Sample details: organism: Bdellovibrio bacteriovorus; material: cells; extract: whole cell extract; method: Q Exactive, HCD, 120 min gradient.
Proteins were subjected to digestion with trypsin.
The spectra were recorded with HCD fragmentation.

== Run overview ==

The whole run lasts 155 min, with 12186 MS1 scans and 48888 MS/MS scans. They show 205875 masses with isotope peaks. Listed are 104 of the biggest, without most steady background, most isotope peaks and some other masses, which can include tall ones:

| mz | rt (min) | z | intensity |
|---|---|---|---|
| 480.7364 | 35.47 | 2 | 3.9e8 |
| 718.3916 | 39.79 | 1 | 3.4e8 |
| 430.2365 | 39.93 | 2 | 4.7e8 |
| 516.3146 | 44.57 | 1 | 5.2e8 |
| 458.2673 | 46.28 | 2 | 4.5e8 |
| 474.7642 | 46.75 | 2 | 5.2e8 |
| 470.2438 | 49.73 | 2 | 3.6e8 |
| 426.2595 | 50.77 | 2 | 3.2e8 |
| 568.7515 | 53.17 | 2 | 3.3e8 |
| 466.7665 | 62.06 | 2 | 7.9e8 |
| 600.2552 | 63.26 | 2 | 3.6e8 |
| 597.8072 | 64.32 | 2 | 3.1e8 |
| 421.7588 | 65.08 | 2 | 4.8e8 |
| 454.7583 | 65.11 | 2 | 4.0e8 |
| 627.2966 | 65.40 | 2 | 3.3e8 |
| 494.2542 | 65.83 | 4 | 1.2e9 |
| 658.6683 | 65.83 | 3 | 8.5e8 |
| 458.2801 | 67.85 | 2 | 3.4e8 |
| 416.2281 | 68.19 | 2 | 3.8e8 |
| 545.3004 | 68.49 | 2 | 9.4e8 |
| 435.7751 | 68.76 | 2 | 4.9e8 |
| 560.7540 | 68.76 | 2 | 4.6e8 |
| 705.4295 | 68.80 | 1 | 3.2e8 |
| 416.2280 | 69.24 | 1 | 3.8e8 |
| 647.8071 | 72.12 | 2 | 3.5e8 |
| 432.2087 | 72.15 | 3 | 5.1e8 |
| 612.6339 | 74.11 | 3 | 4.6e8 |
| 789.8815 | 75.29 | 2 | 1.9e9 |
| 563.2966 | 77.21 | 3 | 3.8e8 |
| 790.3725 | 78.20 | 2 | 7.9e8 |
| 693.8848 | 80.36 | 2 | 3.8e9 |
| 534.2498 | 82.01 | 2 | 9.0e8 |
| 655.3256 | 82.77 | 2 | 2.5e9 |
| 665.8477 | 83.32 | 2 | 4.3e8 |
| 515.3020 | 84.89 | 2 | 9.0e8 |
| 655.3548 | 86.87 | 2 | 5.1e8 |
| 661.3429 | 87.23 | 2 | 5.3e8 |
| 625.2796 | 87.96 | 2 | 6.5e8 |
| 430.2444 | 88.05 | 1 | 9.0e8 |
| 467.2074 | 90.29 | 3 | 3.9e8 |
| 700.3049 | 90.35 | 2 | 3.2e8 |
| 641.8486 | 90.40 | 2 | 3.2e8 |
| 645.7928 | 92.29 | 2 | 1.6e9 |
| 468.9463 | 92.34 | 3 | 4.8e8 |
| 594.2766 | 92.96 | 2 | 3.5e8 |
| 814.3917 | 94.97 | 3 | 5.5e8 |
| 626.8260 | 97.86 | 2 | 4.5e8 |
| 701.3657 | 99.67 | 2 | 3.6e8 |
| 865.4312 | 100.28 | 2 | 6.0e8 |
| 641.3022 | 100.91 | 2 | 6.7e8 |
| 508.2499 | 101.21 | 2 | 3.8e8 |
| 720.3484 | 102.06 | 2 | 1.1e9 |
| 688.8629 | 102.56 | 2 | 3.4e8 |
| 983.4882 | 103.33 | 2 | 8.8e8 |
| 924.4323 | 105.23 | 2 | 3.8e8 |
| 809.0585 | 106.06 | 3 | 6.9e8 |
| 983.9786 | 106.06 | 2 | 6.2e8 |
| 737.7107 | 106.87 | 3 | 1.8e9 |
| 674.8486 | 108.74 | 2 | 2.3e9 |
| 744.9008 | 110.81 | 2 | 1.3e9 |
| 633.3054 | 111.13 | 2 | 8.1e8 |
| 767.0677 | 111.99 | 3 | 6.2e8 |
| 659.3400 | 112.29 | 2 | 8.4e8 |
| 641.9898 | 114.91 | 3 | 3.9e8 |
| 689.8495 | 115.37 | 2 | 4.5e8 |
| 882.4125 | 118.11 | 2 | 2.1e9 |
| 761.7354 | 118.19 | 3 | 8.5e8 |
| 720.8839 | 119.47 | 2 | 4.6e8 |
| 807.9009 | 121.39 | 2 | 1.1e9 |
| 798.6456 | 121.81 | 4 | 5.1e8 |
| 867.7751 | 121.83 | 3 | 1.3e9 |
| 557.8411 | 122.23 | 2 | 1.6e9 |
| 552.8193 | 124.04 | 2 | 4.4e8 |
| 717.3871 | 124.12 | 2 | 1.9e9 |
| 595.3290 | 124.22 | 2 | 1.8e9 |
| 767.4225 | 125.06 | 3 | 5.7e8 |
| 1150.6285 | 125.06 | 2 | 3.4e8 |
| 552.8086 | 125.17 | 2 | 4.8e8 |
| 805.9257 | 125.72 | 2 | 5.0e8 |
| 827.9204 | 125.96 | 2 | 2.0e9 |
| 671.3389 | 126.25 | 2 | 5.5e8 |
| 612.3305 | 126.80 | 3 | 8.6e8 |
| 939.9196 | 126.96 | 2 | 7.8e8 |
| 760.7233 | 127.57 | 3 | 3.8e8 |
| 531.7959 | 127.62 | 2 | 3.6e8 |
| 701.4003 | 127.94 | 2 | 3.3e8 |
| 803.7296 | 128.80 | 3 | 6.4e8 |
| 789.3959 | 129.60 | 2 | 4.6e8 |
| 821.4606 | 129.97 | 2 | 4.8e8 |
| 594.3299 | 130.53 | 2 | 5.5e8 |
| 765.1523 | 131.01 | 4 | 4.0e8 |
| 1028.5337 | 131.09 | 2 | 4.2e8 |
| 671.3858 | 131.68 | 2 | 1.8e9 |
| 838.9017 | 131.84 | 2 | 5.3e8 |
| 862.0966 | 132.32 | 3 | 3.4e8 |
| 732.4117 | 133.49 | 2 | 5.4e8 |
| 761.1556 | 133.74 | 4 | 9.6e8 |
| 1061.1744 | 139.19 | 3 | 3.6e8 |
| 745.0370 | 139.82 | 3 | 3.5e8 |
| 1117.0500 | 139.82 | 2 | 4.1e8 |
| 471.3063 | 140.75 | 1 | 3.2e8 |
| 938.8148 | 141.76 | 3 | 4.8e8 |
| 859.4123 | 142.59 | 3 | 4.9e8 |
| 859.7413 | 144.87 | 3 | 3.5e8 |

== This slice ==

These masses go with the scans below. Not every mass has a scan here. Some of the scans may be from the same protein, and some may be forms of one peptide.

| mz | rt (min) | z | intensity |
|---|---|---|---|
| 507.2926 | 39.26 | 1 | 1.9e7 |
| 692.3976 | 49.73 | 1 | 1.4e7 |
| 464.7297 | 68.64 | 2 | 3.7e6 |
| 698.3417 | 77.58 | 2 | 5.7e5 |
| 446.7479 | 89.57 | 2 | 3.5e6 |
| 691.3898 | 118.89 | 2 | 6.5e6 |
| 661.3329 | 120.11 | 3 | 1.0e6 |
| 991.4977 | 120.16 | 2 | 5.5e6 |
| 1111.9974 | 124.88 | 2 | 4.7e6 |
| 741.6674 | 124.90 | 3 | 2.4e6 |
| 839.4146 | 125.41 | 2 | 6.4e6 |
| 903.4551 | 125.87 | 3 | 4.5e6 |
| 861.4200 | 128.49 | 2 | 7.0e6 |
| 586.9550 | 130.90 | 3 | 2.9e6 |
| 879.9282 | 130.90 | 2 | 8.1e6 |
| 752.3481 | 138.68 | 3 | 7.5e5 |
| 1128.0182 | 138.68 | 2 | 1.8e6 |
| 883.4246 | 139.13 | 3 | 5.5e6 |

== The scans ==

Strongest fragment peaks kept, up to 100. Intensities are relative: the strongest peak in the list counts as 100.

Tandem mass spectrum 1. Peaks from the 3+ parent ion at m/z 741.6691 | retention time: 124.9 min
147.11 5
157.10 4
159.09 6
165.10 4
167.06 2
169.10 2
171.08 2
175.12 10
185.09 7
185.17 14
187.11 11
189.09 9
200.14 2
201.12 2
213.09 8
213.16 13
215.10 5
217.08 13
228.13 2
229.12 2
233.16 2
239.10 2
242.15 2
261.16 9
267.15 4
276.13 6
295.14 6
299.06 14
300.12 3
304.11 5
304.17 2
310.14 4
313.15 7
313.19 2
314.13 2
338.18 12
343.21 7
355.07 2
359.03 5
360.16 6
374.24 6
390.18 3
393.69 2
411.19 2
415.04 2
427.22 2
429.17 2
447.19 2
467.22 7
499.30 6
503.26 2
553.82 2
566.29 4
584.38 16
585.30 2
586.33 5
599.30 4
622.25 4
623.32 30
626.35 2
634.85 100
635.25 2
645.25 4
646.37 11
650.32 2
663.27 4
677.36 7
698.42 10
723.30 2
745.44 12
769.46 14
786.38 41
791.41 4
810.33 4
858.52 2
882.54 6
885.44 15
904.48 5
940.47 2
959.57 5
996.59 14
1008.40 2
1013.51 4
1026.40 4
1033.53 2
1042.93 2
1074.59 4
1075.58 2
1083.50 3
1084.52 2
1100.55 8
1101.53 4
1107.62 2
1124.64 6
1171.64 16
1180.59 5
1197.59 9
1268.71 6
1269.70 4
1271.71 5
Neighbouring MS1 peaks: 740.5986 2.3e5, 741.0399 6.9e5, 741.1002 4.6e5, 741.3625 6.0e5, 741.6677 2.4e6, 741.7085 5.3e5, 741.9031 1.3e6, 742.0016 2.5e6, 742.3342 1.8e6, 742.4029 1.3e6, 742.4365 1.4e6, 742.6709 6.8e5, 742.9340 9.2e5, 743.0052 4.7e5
Ions assigned: 786.38 is y6; 623.32 is y5; 885.44 is y7; 217.08 is b2; 338.18 is y2; 175.12 is y1; 1197.59 is y10; 189.09 is a2; 313.15 is internal PSQ; 467.22 is y3; 295.14 is internal PSQ-H2O; 360.16 is internal PDF; 304.11 is b3; 1013.51 is y8; 622.25 is internal PDFFD; 1026.40 is b9; 810.33 is b7; 599.30 is y10++; 566.29 is y4; 645.25 is b6-H2O; 300.12 is internal SPD; 1083.50 is y9-NH3; 314.13 is internal ESP; 447.19 is internal SPDF; 393.69 is y6++; 1008.40 is b9-H2O
Leading candidate: SESPDFFDTPSQVYGVEYR (99%)
Likely interfering peptide: DVPPDTIVFGVPAR, 2+, precursor 741.90. Ions: 215.10 is b2; 343.21 is y3; 499.30 is y5; 646.37 is y6; 745.44 is y7; 858.52 is y8; 959.57 is y9; 1074.59 is y10; 1171.64 is y11

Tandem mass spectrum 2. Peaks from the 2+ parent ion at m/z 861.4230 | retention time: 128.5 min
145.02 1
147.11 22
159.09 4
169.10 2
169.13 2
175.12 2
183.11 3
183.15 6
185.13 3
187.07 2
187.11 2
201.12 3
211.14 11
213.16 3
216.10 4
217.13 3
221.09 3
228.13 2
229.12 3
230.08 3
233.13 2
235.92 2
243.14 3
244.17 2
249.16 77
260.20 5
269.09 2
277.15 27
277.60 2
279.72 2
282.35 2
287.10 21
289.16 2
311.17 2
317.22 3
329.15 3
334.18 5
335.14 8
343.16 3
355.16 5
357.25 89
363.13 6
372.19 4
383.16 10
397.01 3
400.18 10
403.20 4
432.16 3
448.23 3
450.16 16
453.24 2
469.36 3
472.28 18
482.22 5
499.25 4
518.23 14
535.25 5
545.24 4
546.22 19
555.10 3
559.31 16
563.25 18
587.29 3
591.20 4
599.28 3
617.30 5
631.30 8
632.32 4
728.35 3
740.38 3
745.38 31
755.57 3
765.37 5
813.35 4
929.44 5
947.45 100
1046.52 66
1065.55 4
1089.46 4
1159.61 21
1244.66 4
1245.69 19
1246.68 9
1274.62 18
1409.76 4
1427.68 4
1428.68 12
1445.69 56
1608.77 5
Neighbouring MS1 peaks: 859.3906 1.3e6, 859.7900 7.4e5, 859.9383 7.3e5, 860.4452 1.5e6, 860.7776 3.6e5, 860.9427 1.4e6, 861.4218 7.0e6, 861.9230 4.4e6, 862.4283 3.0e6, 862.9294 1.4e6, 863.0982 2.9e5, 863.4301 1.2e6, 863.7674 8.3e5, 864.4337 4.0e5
Ions assigned: 947.45 is y8; 357.25 is y3; 249.16 is a2; 1046.52 is y9; 1445.69 is y13; 745.38 is y6; 277.15 is b2; 147.11 is y1; 287.10 is internal GND; 1159.61 is y10; 546.22 is b5-NH3; 1274.62 is y11; 472.28 is y4; 563.25 is b5; 559.31 is y5; 450.16 is internal YGND; 1428.68 is y13-NH3; 211.14 is internal PL; 400.18 is internal GNDL; 335.14 is internal YGN; 183.15 is internal PL-CO; 260.20 is y2; 535.25 is a5; 929.44 is y8-H2O; 1608.77 is y14; 334.18 is b3; 159.09 is immonium W; 1427.68 is y13-H2O; 545.24 is b5-H2O; 201.12 is internal DL-CO; 230.08 is internal ND; 728.35 is y6-NH3; 229.12 is internal DL; 221.09 is internal YG; 343.16 is internal NDL; 213.16 is internal LV; 187.11 is internal VS; 169.10 is internal VS-H2O
Leading candidate: LYGNDLVSDWSDPLK (99%)

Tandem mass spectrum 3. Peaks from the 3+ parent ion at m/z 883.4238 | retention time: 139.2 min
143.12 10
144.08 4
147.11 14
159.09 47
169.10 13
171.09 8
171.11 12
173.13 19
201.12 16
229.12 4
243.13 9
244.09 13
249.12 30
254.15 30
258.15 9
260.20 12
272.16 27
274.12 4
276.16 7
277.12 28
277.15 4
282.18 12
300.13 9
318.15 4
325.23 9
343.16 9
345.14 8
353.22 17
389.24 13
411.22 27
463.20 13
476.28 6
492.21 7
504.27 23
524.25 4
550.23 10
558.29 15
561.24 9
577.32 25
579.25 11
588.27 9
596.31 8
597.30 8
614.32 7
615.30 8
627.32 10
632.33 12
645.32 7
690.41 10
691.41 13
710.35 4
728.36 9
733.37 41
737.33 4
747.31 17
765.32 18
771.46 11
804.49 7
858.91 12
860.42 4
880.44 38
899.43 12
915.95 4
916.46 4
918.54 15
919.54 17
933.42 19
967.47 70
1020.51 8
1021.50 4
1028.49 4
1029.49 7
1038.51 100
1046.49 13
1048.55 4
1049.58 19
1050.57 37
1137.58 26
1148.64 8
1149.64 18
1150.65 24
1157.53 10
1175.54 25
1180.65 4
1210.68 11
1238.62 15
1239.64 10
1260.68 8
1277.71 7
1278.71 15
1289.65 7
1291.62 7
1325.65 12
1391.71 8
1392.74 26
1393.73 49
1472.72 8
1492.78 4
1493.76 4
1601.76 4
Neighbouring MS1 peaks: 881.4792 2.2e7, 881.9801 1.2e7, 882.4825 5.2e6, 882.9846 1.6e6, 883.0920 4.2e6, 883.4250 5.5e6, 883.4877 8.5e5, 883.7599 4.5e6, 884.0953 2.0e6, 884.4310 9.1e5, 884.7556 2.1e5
Ions assigned: 1038.51 is y9; 967.47 is y8; 159.09 is immonium W; 733.37 is y6; 880.44 is y7; 249.12 is a2; 254.15 is internal TVA-H2O; 277.12 is b2; 411.22 is internal PALE; 272.16 is internal TVA; 1137.58 is y10; 1175.54 is b11; 504.27 is y4; 933.42 is b9; 173.13 is internal TV-CO; 765.32 is b7; 747.31 is b7-H2O; 353.22 is internal APAL; 201.12 is internal TV; 1238.62 is y11; 558.29 is internal PALEF; 147.11 is y1; 389.24 is y3; 244.09 is internal QD; 463.20 is b3; 169.10 is internal AP; 1046.49 is b10; 1325.65 is y12; 171.11 is internal VA; 632.33 is y5; 282.18 is internal PAL; 143.12 is internal VA-CO; 1157.53 is b11-H2O; 550.23 is b4; 243.13 is internal LE; 258.15 is y2-H2O; 728.36 is y13-NH3++; 615.30 is y5-NH3; 1472.72 is y13; 345.14 is internal TQD; 1020.51 is y9-H2O; 645.32 is internal PALEFS; 276.16 is y2; 614.32 is y5-H2O; 492.21 is internal FTQD; 1029.49 is b10-H2O isotope; 1028.49 is b10-H2O; 1021.50 is y9-NH3; 229.12 is internal DL; 1601.76 is y14; 274.12 is internal WS; 737.33 is a7
Leading candidate: FEWSGSAPALEFSTVASFTQDLEK via the M+1 peak (99%)

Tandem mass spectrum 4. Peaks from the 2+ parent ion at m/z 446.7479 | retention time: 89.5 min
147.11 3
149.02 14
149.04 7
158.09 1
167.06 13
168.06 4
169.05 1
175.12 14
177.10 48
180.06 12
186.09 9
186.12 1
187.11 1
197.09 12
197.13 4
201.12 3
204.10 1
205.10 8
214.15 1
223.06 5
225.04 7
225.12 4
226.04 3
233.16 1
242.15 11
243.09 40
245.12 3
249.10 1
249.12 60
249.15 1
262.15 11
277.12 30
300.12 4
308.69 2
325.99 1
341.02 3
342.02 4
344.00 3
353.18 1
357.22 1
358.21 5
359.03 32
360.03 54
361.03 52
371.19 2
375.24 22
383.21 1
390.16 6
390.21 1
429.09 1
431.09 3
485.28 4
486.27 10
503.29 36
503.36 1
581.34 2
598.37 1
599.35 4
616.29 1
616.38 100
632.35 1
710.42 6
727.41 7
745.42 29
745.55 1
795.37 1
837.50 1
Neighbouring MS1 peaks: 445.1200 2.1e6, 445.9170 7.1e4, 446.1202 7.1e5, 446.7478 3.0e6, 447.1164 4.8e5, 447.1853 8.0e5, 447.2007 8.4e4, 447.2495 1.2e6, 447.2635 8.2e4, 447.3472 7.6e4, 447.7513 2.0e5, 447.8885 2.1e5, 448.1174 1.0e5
Ions assigned: 616.38 is y5; 249.12 is a2; 503.29 is y4; 277.12 is b2; 745.42 is y6; 375.24 is y3; 175.12 is y1; 242.15 is internal LQ; 262.15 is y2; 486.27 is y4-NH3; 727.41 is y6-H2O; 358.21 is y3-NH3; 599.35 is y5-NH3; 485.28 is y4-H2O; 245.12 is y2-NH3; 201.12 is internal LS; 371.19 is internal ELQ; 308.69 is y5++; 158.09 is y1-NH3; 598.37 is y5-H2O; 214.15 is internal LQ-CO; 357.22 is y3-H2O; 353.18 is internal ELQ-H2O
Leading candidate: FELQLSR (99%)

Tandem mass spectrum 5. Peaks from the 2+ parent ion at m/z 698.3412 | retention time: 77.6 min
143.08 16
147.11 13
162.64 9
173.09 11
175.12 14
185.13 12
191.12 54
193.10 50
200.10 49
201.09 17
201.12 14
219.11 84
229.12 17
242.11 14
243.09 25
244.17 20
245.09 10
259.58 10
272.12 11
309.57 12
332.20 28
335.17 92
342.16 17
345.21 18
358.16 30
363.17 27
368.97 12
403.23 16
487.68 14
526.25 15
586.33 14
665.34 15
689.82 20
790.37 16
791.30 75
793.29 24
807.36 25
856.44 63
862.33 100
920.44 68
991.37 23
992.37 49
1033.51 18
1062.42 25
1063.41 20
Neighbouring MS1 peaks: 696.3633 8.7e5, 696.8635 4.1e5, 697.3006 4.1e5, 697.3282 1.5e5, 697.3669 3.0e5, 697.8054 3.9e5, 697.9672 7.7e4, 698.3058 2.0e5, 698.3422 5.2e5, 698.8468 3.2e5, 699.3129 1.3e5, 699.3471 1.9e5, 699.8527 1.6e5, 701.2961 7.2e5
Ions assigned: 335.17 is a4; 920.44 is y8; 856.44 is y8-CH4SO; 200.10 is b3; 363.17 is b4; 807.36 is y7; 689.82 is precursor-NH3++; 244.17 is y2; 345.21 is y3; 1033.51 is y9; 143.08 is b2; 147.11 is y1
Leading candidate: AAGYIIEM(+15.99)ADTPK (90%)

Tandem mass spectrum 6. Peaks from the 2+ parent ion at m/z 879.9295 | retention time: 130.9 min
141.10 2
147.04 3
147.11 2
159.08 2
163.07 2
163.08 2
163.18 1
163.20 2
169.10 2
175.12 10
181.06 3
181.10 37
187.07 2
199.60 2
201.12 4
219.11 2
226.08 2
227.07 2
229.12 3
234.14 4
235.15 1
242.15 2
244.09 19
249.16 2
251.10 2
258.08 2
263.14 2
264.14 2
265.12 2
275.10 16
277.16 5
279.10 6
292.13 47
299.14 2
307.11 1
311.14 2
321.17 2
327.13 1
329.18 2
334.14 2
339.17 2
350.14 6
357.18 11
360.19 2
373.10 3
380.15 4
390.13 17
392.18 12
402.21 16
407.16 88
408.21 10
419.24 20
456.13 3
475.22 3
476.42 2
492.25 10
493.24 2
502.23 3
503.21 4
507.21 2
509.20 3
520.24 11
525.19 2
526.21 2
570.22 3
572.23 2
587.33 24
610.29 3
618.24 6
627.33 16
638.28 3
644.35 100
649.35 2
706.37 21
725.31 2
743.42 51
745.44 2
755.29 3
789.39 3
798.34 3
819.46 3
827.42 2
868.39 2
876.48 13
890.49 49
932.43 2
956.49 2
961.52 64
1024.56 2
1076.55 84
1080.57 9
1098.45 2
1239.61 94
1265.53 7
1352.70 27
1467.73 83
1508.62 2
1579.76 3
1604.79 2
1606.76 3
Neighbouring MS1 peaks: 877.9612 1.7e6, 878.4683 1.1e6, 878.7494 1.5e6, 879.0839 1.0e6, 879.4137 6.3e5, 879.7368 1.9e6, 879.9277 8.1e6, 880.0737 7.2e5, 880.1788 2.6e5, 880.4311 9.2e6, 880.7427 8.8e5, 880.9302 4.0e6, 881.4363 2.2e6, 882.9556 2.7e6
Ions assigned: 644.35 is y6; 1239.61 is y11; 407.16 is b3; 1076.55 is y10; 1467.73 is y13; 961.52 is y9; 743.42 is y7; 890.49 is y8; 292.13 is b2; 1352.70 is y12; 587.33 is y5; 419.24 is y3; 244.09 is internal QD; 390.13 is b3-NH3; 275.10 is b2-NH3; 627.33 is y6-NH3; 402.21 is y3-NH3; 392.18 is internal DLY; 357.18 is internal QDL; 520.24 is b4; 492.25 is a4; 175.12 is y1; 279.10 is internal YD; 350.14 is internal YDA; 277.16 is internal LY; 201.12 is internal DL-CO; 503.21 is b4-NH3; 502.23 is b4-H2O; 229.12 is internal DL; 789.39 is y14-H2O++; 249.16 is internal LY-CO; 159.08 is internal DA-CO; 219.11 is internal AF; 334.14 is internal DAF; 507.21 is internal DLYD; 264.14 is a2; 251.10 is internal YD-CO; 169.10 is internal PA; 141.10 is internal PA-CO; 187.07 is internal DA
Leading candidate: YQDLYDAFVGPAPFR (99%)

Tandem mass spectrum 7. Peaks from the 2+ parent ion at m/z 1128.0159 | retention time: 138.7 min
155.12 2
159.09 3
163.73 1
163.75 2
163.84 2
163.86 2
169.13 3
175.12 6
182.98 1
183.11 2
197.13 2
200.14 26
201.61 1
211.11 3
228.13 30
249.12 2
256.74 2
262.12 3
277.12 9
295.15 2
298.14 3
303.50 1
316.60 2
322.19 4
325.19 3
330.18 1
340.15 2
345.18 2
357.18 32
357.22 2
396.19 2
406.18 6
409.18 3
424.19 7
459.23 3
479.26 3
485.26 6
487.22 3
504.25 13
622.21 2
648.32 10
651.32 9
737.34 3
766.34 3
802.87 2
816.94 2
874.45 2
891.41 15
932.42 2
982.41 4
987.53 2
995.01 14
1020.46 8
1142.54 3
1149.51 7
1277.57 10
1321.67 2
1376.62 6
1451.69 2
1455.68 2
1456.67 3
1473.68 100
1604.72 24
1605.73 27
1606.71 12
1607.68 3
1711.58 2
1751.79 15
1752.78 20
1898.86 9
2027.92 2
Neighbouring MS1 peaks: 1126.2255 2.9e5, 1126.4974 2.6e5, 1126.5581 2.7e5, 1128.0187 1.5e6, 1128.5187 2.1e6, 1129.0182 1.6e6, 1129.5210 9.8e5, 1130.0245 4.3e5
Ions assigned: 1473.68 is y11; 357.18 is b3; 228.13 is b2; 1605.73 is y12 isotope; 200.14 is a2; 1604.72 is y12; 1752.78 is b14-H2O; 1751.79 is y13; 891.41 is y6; 504.25 is b4; 1277.57 is y9; 648.32 is y4; 651.32 is b5; 277.12 is internal EF; 1898.86 is y14; 1020.46 is y7; 1149.51 is y8; 424.19 is internal EFF; 406.18 is internal EFF-H2O; 175.12 is y1; 485.26 is y3; 1376.62 is y10; 322.19 is y2; 737.34 is y11++; 487.22 is b4-NH3; 159.09 is immonium W; 1456.67 is y11-NH3; 211.11 is b2-NH3; 325.19 is internal PVQ; 169.13 is internal PV-CO; 249.12 is internal EF-CO; 1455.68 is y11-H2O; 2027.92 is y15; 802.87 is y12++; 340.15 is b3-NH3; 197.13 is internal PV; 295.15 is internal FF
Leading candidate: NIEFFMPVQEEGWYYFR (99%)

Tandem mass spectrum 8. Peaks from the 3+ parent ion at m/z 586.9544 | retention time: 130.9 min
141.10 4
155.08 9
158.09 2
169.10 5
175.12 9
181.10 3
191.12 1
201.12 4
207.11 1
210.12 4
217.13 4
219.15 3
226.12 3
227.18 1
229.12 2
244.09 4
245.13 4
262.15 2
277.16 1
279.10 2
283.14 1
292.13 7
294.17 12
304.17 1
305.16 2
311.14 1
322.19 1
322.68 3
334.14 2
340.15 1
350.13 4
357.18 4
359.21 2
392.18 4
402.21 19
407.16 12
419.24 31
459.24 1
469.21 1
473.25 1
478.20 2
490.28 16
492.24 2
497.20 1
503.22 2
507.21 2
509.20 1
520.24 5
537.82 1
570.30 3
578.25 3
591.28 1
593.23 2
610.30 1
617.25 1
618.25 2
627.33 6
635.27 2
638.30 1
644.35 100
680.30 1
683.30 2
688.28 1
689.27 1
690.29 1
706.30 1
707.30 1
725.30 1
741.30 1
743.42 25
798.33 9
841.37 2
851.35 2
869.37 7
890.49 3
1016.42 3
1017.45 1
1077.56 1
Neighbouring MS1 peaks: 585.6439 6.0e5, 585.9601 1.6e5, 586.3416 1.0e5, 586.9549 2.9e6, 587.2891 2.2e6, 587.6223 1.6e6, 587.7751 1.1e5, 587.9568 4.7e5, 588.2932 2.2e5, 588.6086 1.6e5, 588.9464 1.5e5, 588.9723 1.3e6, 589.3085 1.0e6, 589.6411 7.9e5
The same neutral mass as scan 6, at another charge and at about the same time. Shared peaks include that scan's b2, b3, b4, y1, y3, y6, y7 and y8.
Ions assigned: 644.35 is y6; 419.24 is y3; 743.42 is y7; 402.21 is y3-NH3; 490.28 is y4; 294.17 is y5++; 407.16 is b3; 175.12 is y1; 798.33 is b6; 155.08 is internal GP; 869.37 is b7; 292.13 is b2; 627.33 is y6-NH3; 169.10 is internal PA; 520.24 is b4; 141.10 is internal PA-CO; 217.13 is internal PF-CO; 392.18 is internal DLY; 244.09 is internal QD; 350.13 is internal YDA; 245.13 is internal PF; 357.18 is internal QDL; 201.12 is internal DL-CO; 210.12 is y3++; 226.12 is internal GPA; 322.68 is y6++; 890.49 is y8; 570.30 is y5-NH3; 683.30 is b5; 229.12 is internal DL; 305.16 is y2-NH3; 851.35 is b7-H2O; 334.14 is internal DAF; 841.37 is a7; 279.10 is internal YD; 507.21 is internal DLYD; 503.22 is b4-NH3; 158.09 is y1-NH3; 473.25 is y4-NH3; 497.20 is internal YDAF; 304.17 is internal FVG; 322.19 is y2
Leading candidate: YQDLYDAFVGPAPFR (99%)

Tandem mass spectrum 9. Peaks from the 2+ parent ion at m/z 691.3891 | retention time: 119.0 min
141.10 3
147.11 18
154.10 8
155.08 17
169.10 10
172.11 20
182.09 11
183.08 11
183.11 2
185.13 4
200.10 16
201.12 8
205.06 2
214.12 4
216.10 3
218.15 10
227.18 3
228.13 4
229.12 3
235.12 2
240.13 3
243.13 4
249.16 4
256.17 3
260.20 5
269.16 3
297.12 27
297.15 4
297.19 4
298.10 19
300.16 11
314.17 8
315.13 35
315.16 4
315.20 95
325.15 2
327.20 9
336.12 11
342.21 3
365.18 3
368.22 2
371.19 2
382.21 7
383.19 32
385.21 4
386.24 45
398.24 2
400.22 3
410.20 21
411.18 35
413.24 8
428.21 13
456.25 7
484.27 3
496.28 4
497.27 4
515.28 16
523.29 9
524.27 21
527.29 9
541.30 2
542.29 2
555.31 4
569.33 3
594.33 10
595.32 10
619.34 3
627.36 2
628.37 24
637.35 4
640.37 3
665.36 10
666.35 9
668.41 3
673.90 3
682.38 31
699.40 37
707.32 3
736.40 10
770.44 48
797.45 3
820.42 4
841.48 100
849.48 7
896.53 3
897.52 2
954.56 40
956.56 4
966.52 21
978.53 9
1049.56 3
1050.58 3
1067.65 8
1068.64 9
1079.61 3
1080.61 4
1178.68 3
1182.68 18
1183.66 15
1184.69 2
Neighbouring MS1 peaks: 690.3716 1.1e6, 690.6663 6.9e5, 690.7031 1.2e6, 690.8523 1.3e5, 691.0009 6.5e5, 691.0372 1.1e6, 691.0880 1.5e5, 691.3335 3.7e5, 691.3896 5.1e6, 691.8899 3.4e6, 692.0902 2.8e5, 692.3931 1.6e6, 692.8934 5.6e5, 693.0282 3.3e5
Ions assigned: 841.48 is y9; 315.20 is y3; 770.44 is y8; 386.24 is y4; 954.56 is y10; 699.40 is y7; 315.13 is b3; 411.18 is b4-NH3; 682.38 is precursor-H2O++; 297.12 is b3-H2O; 628.37 is y6; 524.27 is b5-NH3; 410.20 is b4-H2O; 172.11 is a2; 298.10 is b3-NH3; 147.11 is y1; 1182.68 is y12; 200.10 is b2; 515.28 is y5; 183.08 is b2-NH3; 300.16 is internal ADL; 182.09 is b2-H2O; 218.15 is y2; 736.40 is b8-H2O; 594.33 is b6-H2O; 665.36 is b7-H2O; 169.10 is internal AP; 327.20 is internal LAAA; 978.53 is b10-H2O; 523.29 is b5-H2O; 1067.65 is y11; 314.17 is internal ALE; 201.12 is y2-NH3; 413.24 is internal ADLL; 849.48 is b9-H2O; 385.21 is internal AALE; 297.19 is y3-H2O; 497.27 is y5-H2O; 185.13 is internal LA; 243.13 is internal LE; 214.12 is internal AAA; 1049.56 is b11-H2O; 141.10 is internal AP-CO; 256.17 is internal LAA; 240.13 is internal APA; 342.21 is internal DLL; 227.18 is internal LL; 229.12 is internal DL; 627.36 is y13++; 541.30 is b5
Leading candidate: QADLLAAALEAPAK (99%)

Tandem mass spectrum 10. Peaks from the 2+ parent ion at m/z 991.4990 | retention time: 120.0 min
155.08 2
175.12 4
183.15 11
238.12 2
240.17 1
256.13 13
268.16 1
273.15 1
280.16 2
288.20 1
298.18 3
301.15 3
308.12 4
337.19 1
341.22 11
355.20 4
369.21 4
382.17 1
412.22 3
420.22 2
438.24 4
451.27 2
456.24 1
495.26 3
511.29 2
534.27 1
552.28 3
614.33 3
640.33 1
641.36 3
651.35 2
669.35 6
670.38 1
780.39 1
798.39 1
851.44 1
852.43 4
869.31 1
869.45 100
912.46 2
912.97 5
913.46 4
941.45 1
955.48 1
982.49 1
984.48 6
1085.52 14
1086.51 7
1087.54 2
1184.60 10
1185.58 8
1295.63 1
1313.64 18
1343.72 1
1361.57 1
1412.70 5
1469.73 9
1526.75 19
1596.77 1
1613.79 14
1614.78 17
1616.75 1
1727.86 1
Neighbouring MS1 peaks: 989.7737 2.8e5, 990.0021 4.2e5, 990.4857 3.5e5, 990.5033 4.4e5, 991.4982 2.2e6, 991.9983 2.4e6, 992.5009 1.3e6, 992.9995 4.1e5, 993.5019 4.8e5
Ions assigned: 869.45 is y7; 1526.75 is y14; 1313.64 is y11; 1613.79 is y15; 1085.52 is y9; 256.13 is b3; 341.22 is a4; 1184.60 is y10; 1469.73 is y13; 669.35 is b8; 984.48 is y8; 1412.70 is y12; 175.12 is y1; 355.20 is internal GPLS; 852.43 is y7-NH3; 438.24 is b5-H2O; 369.21 is b4; 495.26 is b6-H2O; 552.28 is b7-H2O; 614.33 is y4; 412.22 is internal PLSGG; 641.36 is a8; 298.18 is internal PLS; 301.15 is internal SGGV; 238.12 is b3-H2O; 280.16 is internal PLS-H2O; 451.27 is y3; 155.08 is internal GP; 912.46 is y17++; 511.29 is internal PLSGGV; 651.35 is b8-H2O; 780.39 is b9-H2O; 1596.77 is y15-NH3; 798.39 is b9; 268.16 is internal GPL; 288.20 is y2; 851.44 is y7-H2O; 456.24 is b5; 982.49 is precursor-H2O++; 1295.63 is y11-H2O; 534.27 is y9-H2O++
Leading candidate: TGPLSGGVEVTDPGTYYLR (99%)

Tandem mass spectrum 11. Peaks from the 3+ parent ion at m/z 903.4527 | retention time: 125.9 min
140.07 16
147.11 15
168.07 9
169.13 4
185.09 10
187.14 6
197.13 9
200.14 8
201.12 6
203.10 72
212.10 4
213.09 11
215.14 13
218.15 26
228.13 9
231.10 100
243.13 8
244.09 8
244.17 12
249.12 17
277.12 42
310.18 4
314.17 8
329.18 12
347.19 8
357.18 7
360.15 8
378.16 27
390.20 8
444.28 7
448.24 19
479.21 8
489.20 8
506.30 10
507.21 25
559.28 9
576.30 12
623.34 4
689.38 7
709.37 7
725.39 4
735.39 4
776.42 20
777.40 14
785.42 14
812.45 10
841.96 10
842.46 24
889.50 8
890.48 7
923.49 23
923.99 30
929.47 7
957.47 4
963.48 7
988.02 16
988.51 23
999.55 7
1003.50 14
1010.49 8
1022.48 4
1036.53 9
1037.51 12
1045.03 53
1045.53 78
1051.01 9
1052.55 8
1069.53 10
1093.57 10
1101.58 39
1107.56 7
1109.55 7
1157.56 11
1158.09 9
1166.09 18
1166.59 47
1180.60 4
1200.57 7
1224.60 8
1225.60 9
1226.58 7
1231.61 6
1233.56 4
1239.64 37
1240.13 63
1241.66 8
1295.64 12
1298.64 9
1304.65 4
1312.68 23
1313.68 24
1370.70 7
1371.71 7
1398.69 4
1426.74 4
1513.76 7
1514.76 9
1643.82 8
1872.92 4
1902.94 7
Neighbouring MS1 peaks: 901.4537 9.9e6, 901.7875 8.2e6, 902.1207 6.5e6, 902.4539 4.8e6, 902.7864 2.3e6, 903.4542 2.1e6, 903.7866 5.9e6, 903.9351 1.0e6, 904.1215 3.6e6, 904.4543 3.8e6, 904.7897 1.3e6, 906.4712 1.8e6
Ions assigned: 231.10 is b2; 1045.53 is y17++ isotope; 203.10 is a2; 1045.03 is y17++; 1166.59 is y19++ isotope; 277.12 is internal EF; 1101.58 is y18++; 1239.64 is y20++; 923.99 is y15++ isotope; 378.16 is b3; 218.15 is y2; 507.21 is b4; 1313.68 is y11 isotope; 923.49 is y15++; 988.51 is y16++ isotope; 1312.68 is y11; 776.42 is y7; 448.24 is y4; 1166.09 is y19++; 249.12 is internal EF-CO; 988.02 is y16++; 147.11 is y1; 785.42 is y13++; 215.14 is internal LT; 329.18 is y3-H2O; 1295.64 is y11-NH3; 576.30 is y5; 213.09 is b2-H2O; 841.96 is y14++; 197.13 is internal LT-H2O; 1036.53 is y17-NH3++; 228.13 is internal IN; 559.28 is y5-NH3; 479.21 is a4; 244.09 is internal NE; 1052.55 is y9; 347.19 is y3; 1010.49 is b16++; 243.13 is internal EI; 489.20 is b4-H2O; 360.15 is b3-H2O; 200.14 is y2-H2O; 889.50 is y8; 390.20 is internal FEI; 689.38 is y6; 357.18 is internal EIN; 187.14 is internal LT-CO; 201.12 is y2-NH3
Leading candidate: TEFEINEYLTRPYYISLQTEAK (99%)

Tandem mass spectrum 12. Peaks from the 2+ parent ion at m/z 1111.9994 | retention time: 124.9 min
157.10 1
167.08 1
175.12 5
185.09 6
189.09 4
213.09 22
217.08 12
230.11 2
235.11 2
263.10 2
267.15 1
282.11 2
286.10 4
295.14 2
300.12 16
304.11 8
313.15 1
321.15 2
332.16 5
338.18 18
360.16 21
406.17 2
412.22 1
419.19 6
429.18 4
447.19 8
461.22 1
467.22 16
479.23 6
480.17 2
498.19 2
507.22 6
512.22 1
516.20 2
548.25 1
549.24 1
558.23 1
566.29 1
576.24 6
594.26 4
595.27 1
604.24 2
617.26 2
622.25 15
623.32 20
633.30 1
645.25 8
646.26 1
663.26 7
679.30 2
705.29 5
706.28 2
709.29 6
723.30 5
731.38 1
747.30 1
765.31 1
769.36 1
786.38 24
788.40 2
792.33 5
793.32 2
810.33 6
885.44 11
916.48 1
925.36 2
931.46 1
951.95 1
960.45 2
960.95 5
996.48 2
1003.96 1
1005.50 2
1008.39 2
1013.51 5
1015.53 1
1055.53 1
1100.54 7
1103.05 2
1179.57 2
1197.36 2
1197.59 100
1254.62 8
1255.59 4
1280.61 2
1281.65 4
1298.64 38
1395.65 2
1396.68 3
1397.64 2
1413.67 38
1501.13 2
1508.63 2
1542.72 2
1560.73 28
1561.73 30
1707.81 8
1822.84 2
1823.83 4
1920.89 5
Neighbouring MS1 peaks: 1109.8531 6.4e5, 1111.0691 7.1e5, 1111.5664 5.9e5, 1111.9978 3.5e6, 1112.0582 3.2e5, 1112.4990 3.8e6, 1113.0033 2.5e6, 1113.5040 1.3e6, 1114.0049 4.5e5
The same neutral mass as scan 1, at another charge and at about the same time. Recurring here: scan 1's y2, y3, y4, y5, y6, y7, y8 and y10.
Ions assigned: 1197.59 is y10; 1298.64 is y11; 1413.67 is y12; 1561.73 is y13 isotope; 1560.73 is y13; 786.38 is y6; 213.09 is internal PD; 360.16 is internal PDF; 623.32 is y5; 338.18 is y2; 300.12 is internal SPD; 467.22 is y3; 622.25 is internal PDFFD; 217.08 is b2; 885.44 is y7; 447.19 is internal SPDF; 1707.81 is y14; 645.25 is b6-H2O; 304.11 is b3; 1100.54 is y9; 663.26 is b6; 185.09 is internal SP; 810.33 is b7; 507.22 is internal PDFF; 723.30 is internal PDFFDT; 792.33 is b7-H2O; 175.12 is y1; 960.95 is y16++ isotope; 1013.51 is y8; 286.10 is b3-H2O; 189.09 is a2; 498.19 is b5-H2O; 516.20 is b5; 1395.65 is y12-H2O; 282.11 is internal SPD-H2O; 960.45 is y16++; 1822.84 is y15; 996.48 is y8-NH3; 1179.57 is y10-H2O; 1542.72 is y13-H2O; 295.14 is internal FF; 1280.61 is y11-H2O; 925.36 is b8; 1008.39 is b9-H2O; 263.10 is internal DF; 321.15 is y2-NH3; 235.11 is internal DF-CO; 167.08 is internal SP-H2O; 1003.96 is y17++; 157.10 is internal GV; 951.95 is y16-NH3++; 267.15 is internal FF-CO; 566.29 is y4; 412.22 is internal PSQV; 769.36 is y6-NH3; 313.15 is internal PSQ
Leading candidate: SESPDFFDTPSQVYGVEYR (99%)

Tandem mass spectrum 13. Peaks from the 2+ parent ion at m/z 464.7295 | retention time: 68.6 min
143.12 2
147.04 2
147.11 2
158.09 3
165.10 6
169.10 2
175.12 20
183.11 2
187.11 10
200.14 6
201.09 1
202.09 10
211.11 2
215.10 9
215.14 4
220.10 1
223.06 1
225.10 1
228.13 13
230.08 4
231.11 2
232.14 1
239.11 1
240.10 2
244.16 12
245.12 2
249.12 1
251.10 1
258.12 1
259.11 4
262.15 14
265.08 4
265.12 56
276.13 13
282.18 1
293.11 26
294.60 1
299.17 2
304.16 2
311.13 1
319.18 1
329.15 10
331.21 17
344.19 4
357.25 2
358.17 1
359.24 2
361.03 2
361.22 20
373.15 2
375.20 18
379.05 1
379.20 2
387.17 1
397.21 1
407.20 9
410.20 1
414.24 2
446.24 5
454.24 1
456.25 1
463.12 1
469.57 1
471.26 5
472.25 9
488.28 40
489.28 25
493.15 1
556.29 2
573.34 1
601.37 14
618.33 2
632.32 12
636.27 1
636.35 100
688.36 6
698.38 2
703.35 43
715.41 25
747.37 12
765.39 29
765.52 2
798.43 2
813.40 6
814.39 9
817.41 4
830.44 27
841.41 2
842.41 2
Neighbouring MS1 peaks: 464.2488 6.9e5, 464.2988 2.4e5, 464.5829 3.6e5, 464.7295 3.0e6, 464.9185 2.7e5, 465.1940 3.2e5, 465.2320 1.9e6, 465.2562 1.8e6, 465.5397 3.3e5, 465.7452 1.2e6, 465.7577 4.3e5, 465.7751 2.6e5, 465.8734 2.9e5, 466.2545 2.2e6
Ions assigned: 636.35 is y5; 265.12 is a2; 765.39 is y6; 293.11 is b2; 489.28 is y4; 175.12 is y1; 361.22 is y3; 262.15 is y2; 276.13 is internal FQ; 228.13 is internal QV; 187.11 is internal VS; 472.25 is y4-NH3; 200.14 is internal QV-CO; 471.26 is y4-H2O; 344.19 is y3-NH3; 158.09 is y1-NH3; 618.33 is y5-H2O; 245.12 is y2-NH3; 169.10 is internal VS-H2O
Leading candidate: YEFQVSR (99%)
Likely interfering peptide: VDNILAER, 2+, precursor 465.25. Ions: 215.10 is b2; 304.16 is y2; 329.15 is b3; 375.20 is y3; 488.28 is y4; 601.37 is y5; 715.41 is y6; 830.44 is y7

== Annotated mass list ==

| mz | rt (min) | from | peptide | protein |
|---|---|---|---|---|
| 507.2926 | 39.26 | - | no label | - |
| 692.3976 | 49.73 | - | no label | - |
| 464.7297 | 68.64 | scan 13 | YEFQVSR | FecR protein domain-containing protein (Q6MIW4) |
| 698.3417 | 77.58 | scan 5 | AAGYIIEM(+15.99)ADTPK | FecR protein domain-containing protein (Q6MIW4) |
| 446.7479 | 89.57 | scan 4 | FELQLSR | FecR protein domain-containing protein (Q6MIW4) |
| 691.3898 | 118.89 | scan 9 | QADLLAAALEAPAK | FecR protein domain-containing protein (Q6MIW4) |
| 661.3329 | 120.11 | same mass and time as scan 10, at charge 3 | TGPLSGGVEVTDPGTYYLR | FecR protein domain-containing protein (Q6MIW4) |
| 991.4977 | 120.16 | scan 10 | TGPLSGGVEVTDPGTYYLR | FecR protein domain-containing protein (Q6MIW4) |
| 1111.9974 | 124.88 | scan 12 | SESPDFFDTPSQVYGVEYR | FecR protein domain-containing protein (Q6MIW4) |
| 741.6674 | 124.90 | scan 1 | SESPDFFDTPSQVYGVEYR | FecR protein domain-containing protein (Q6MIW4) |
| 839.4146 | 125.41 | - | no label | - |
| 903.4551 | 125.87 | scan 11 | TEFEINEYLTRPYYISLQTEAK | FecR protein domain-containing protein (Q6MIW4) |
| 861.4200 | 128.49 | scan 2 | LYGNDLVSDWSDPLK | FecR protein domain-containing protein (Q6MIW4) |
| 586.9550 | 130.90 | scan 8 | YQDLYDAFVGPAPFR | FecR protein domain-containing protein (Q6MIW4) |
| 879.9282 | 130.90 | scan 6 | YQDLYDAFVGPAPFR | FecR protein domain-containing protein (Q6MIW4) |
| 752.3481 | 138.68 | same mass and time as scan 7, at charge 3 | NIEFFMPVQEEGWYYFR | FecR protein domain-containing protein (Q6MIW4) |
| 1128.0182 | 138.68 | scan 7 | NIEFFMPVQEEGWYYFR | FecR protein domain-containing protein (Q6MIW4) |
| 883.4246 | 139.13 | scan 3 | FEWSGSAPALEFSTVASFTQDLEK via the M+1 peak | FecR protein domain-containing protein (Q6MIW4) |

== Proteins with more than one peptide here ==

- Scans 1, 2, 3, 4, 5, 6, 7, 8, 9, 10, 11, 12 and 13: 11 peptides of FecR protein domain-containing protein (Bd3031, Q6MIW4). These scans cover residues 348-354, 358-372, 388-402, 465-486, 557-580, 654-660, 672-690, 745-757, 865-881, 886-904 and 906-919 of its 1000 residues.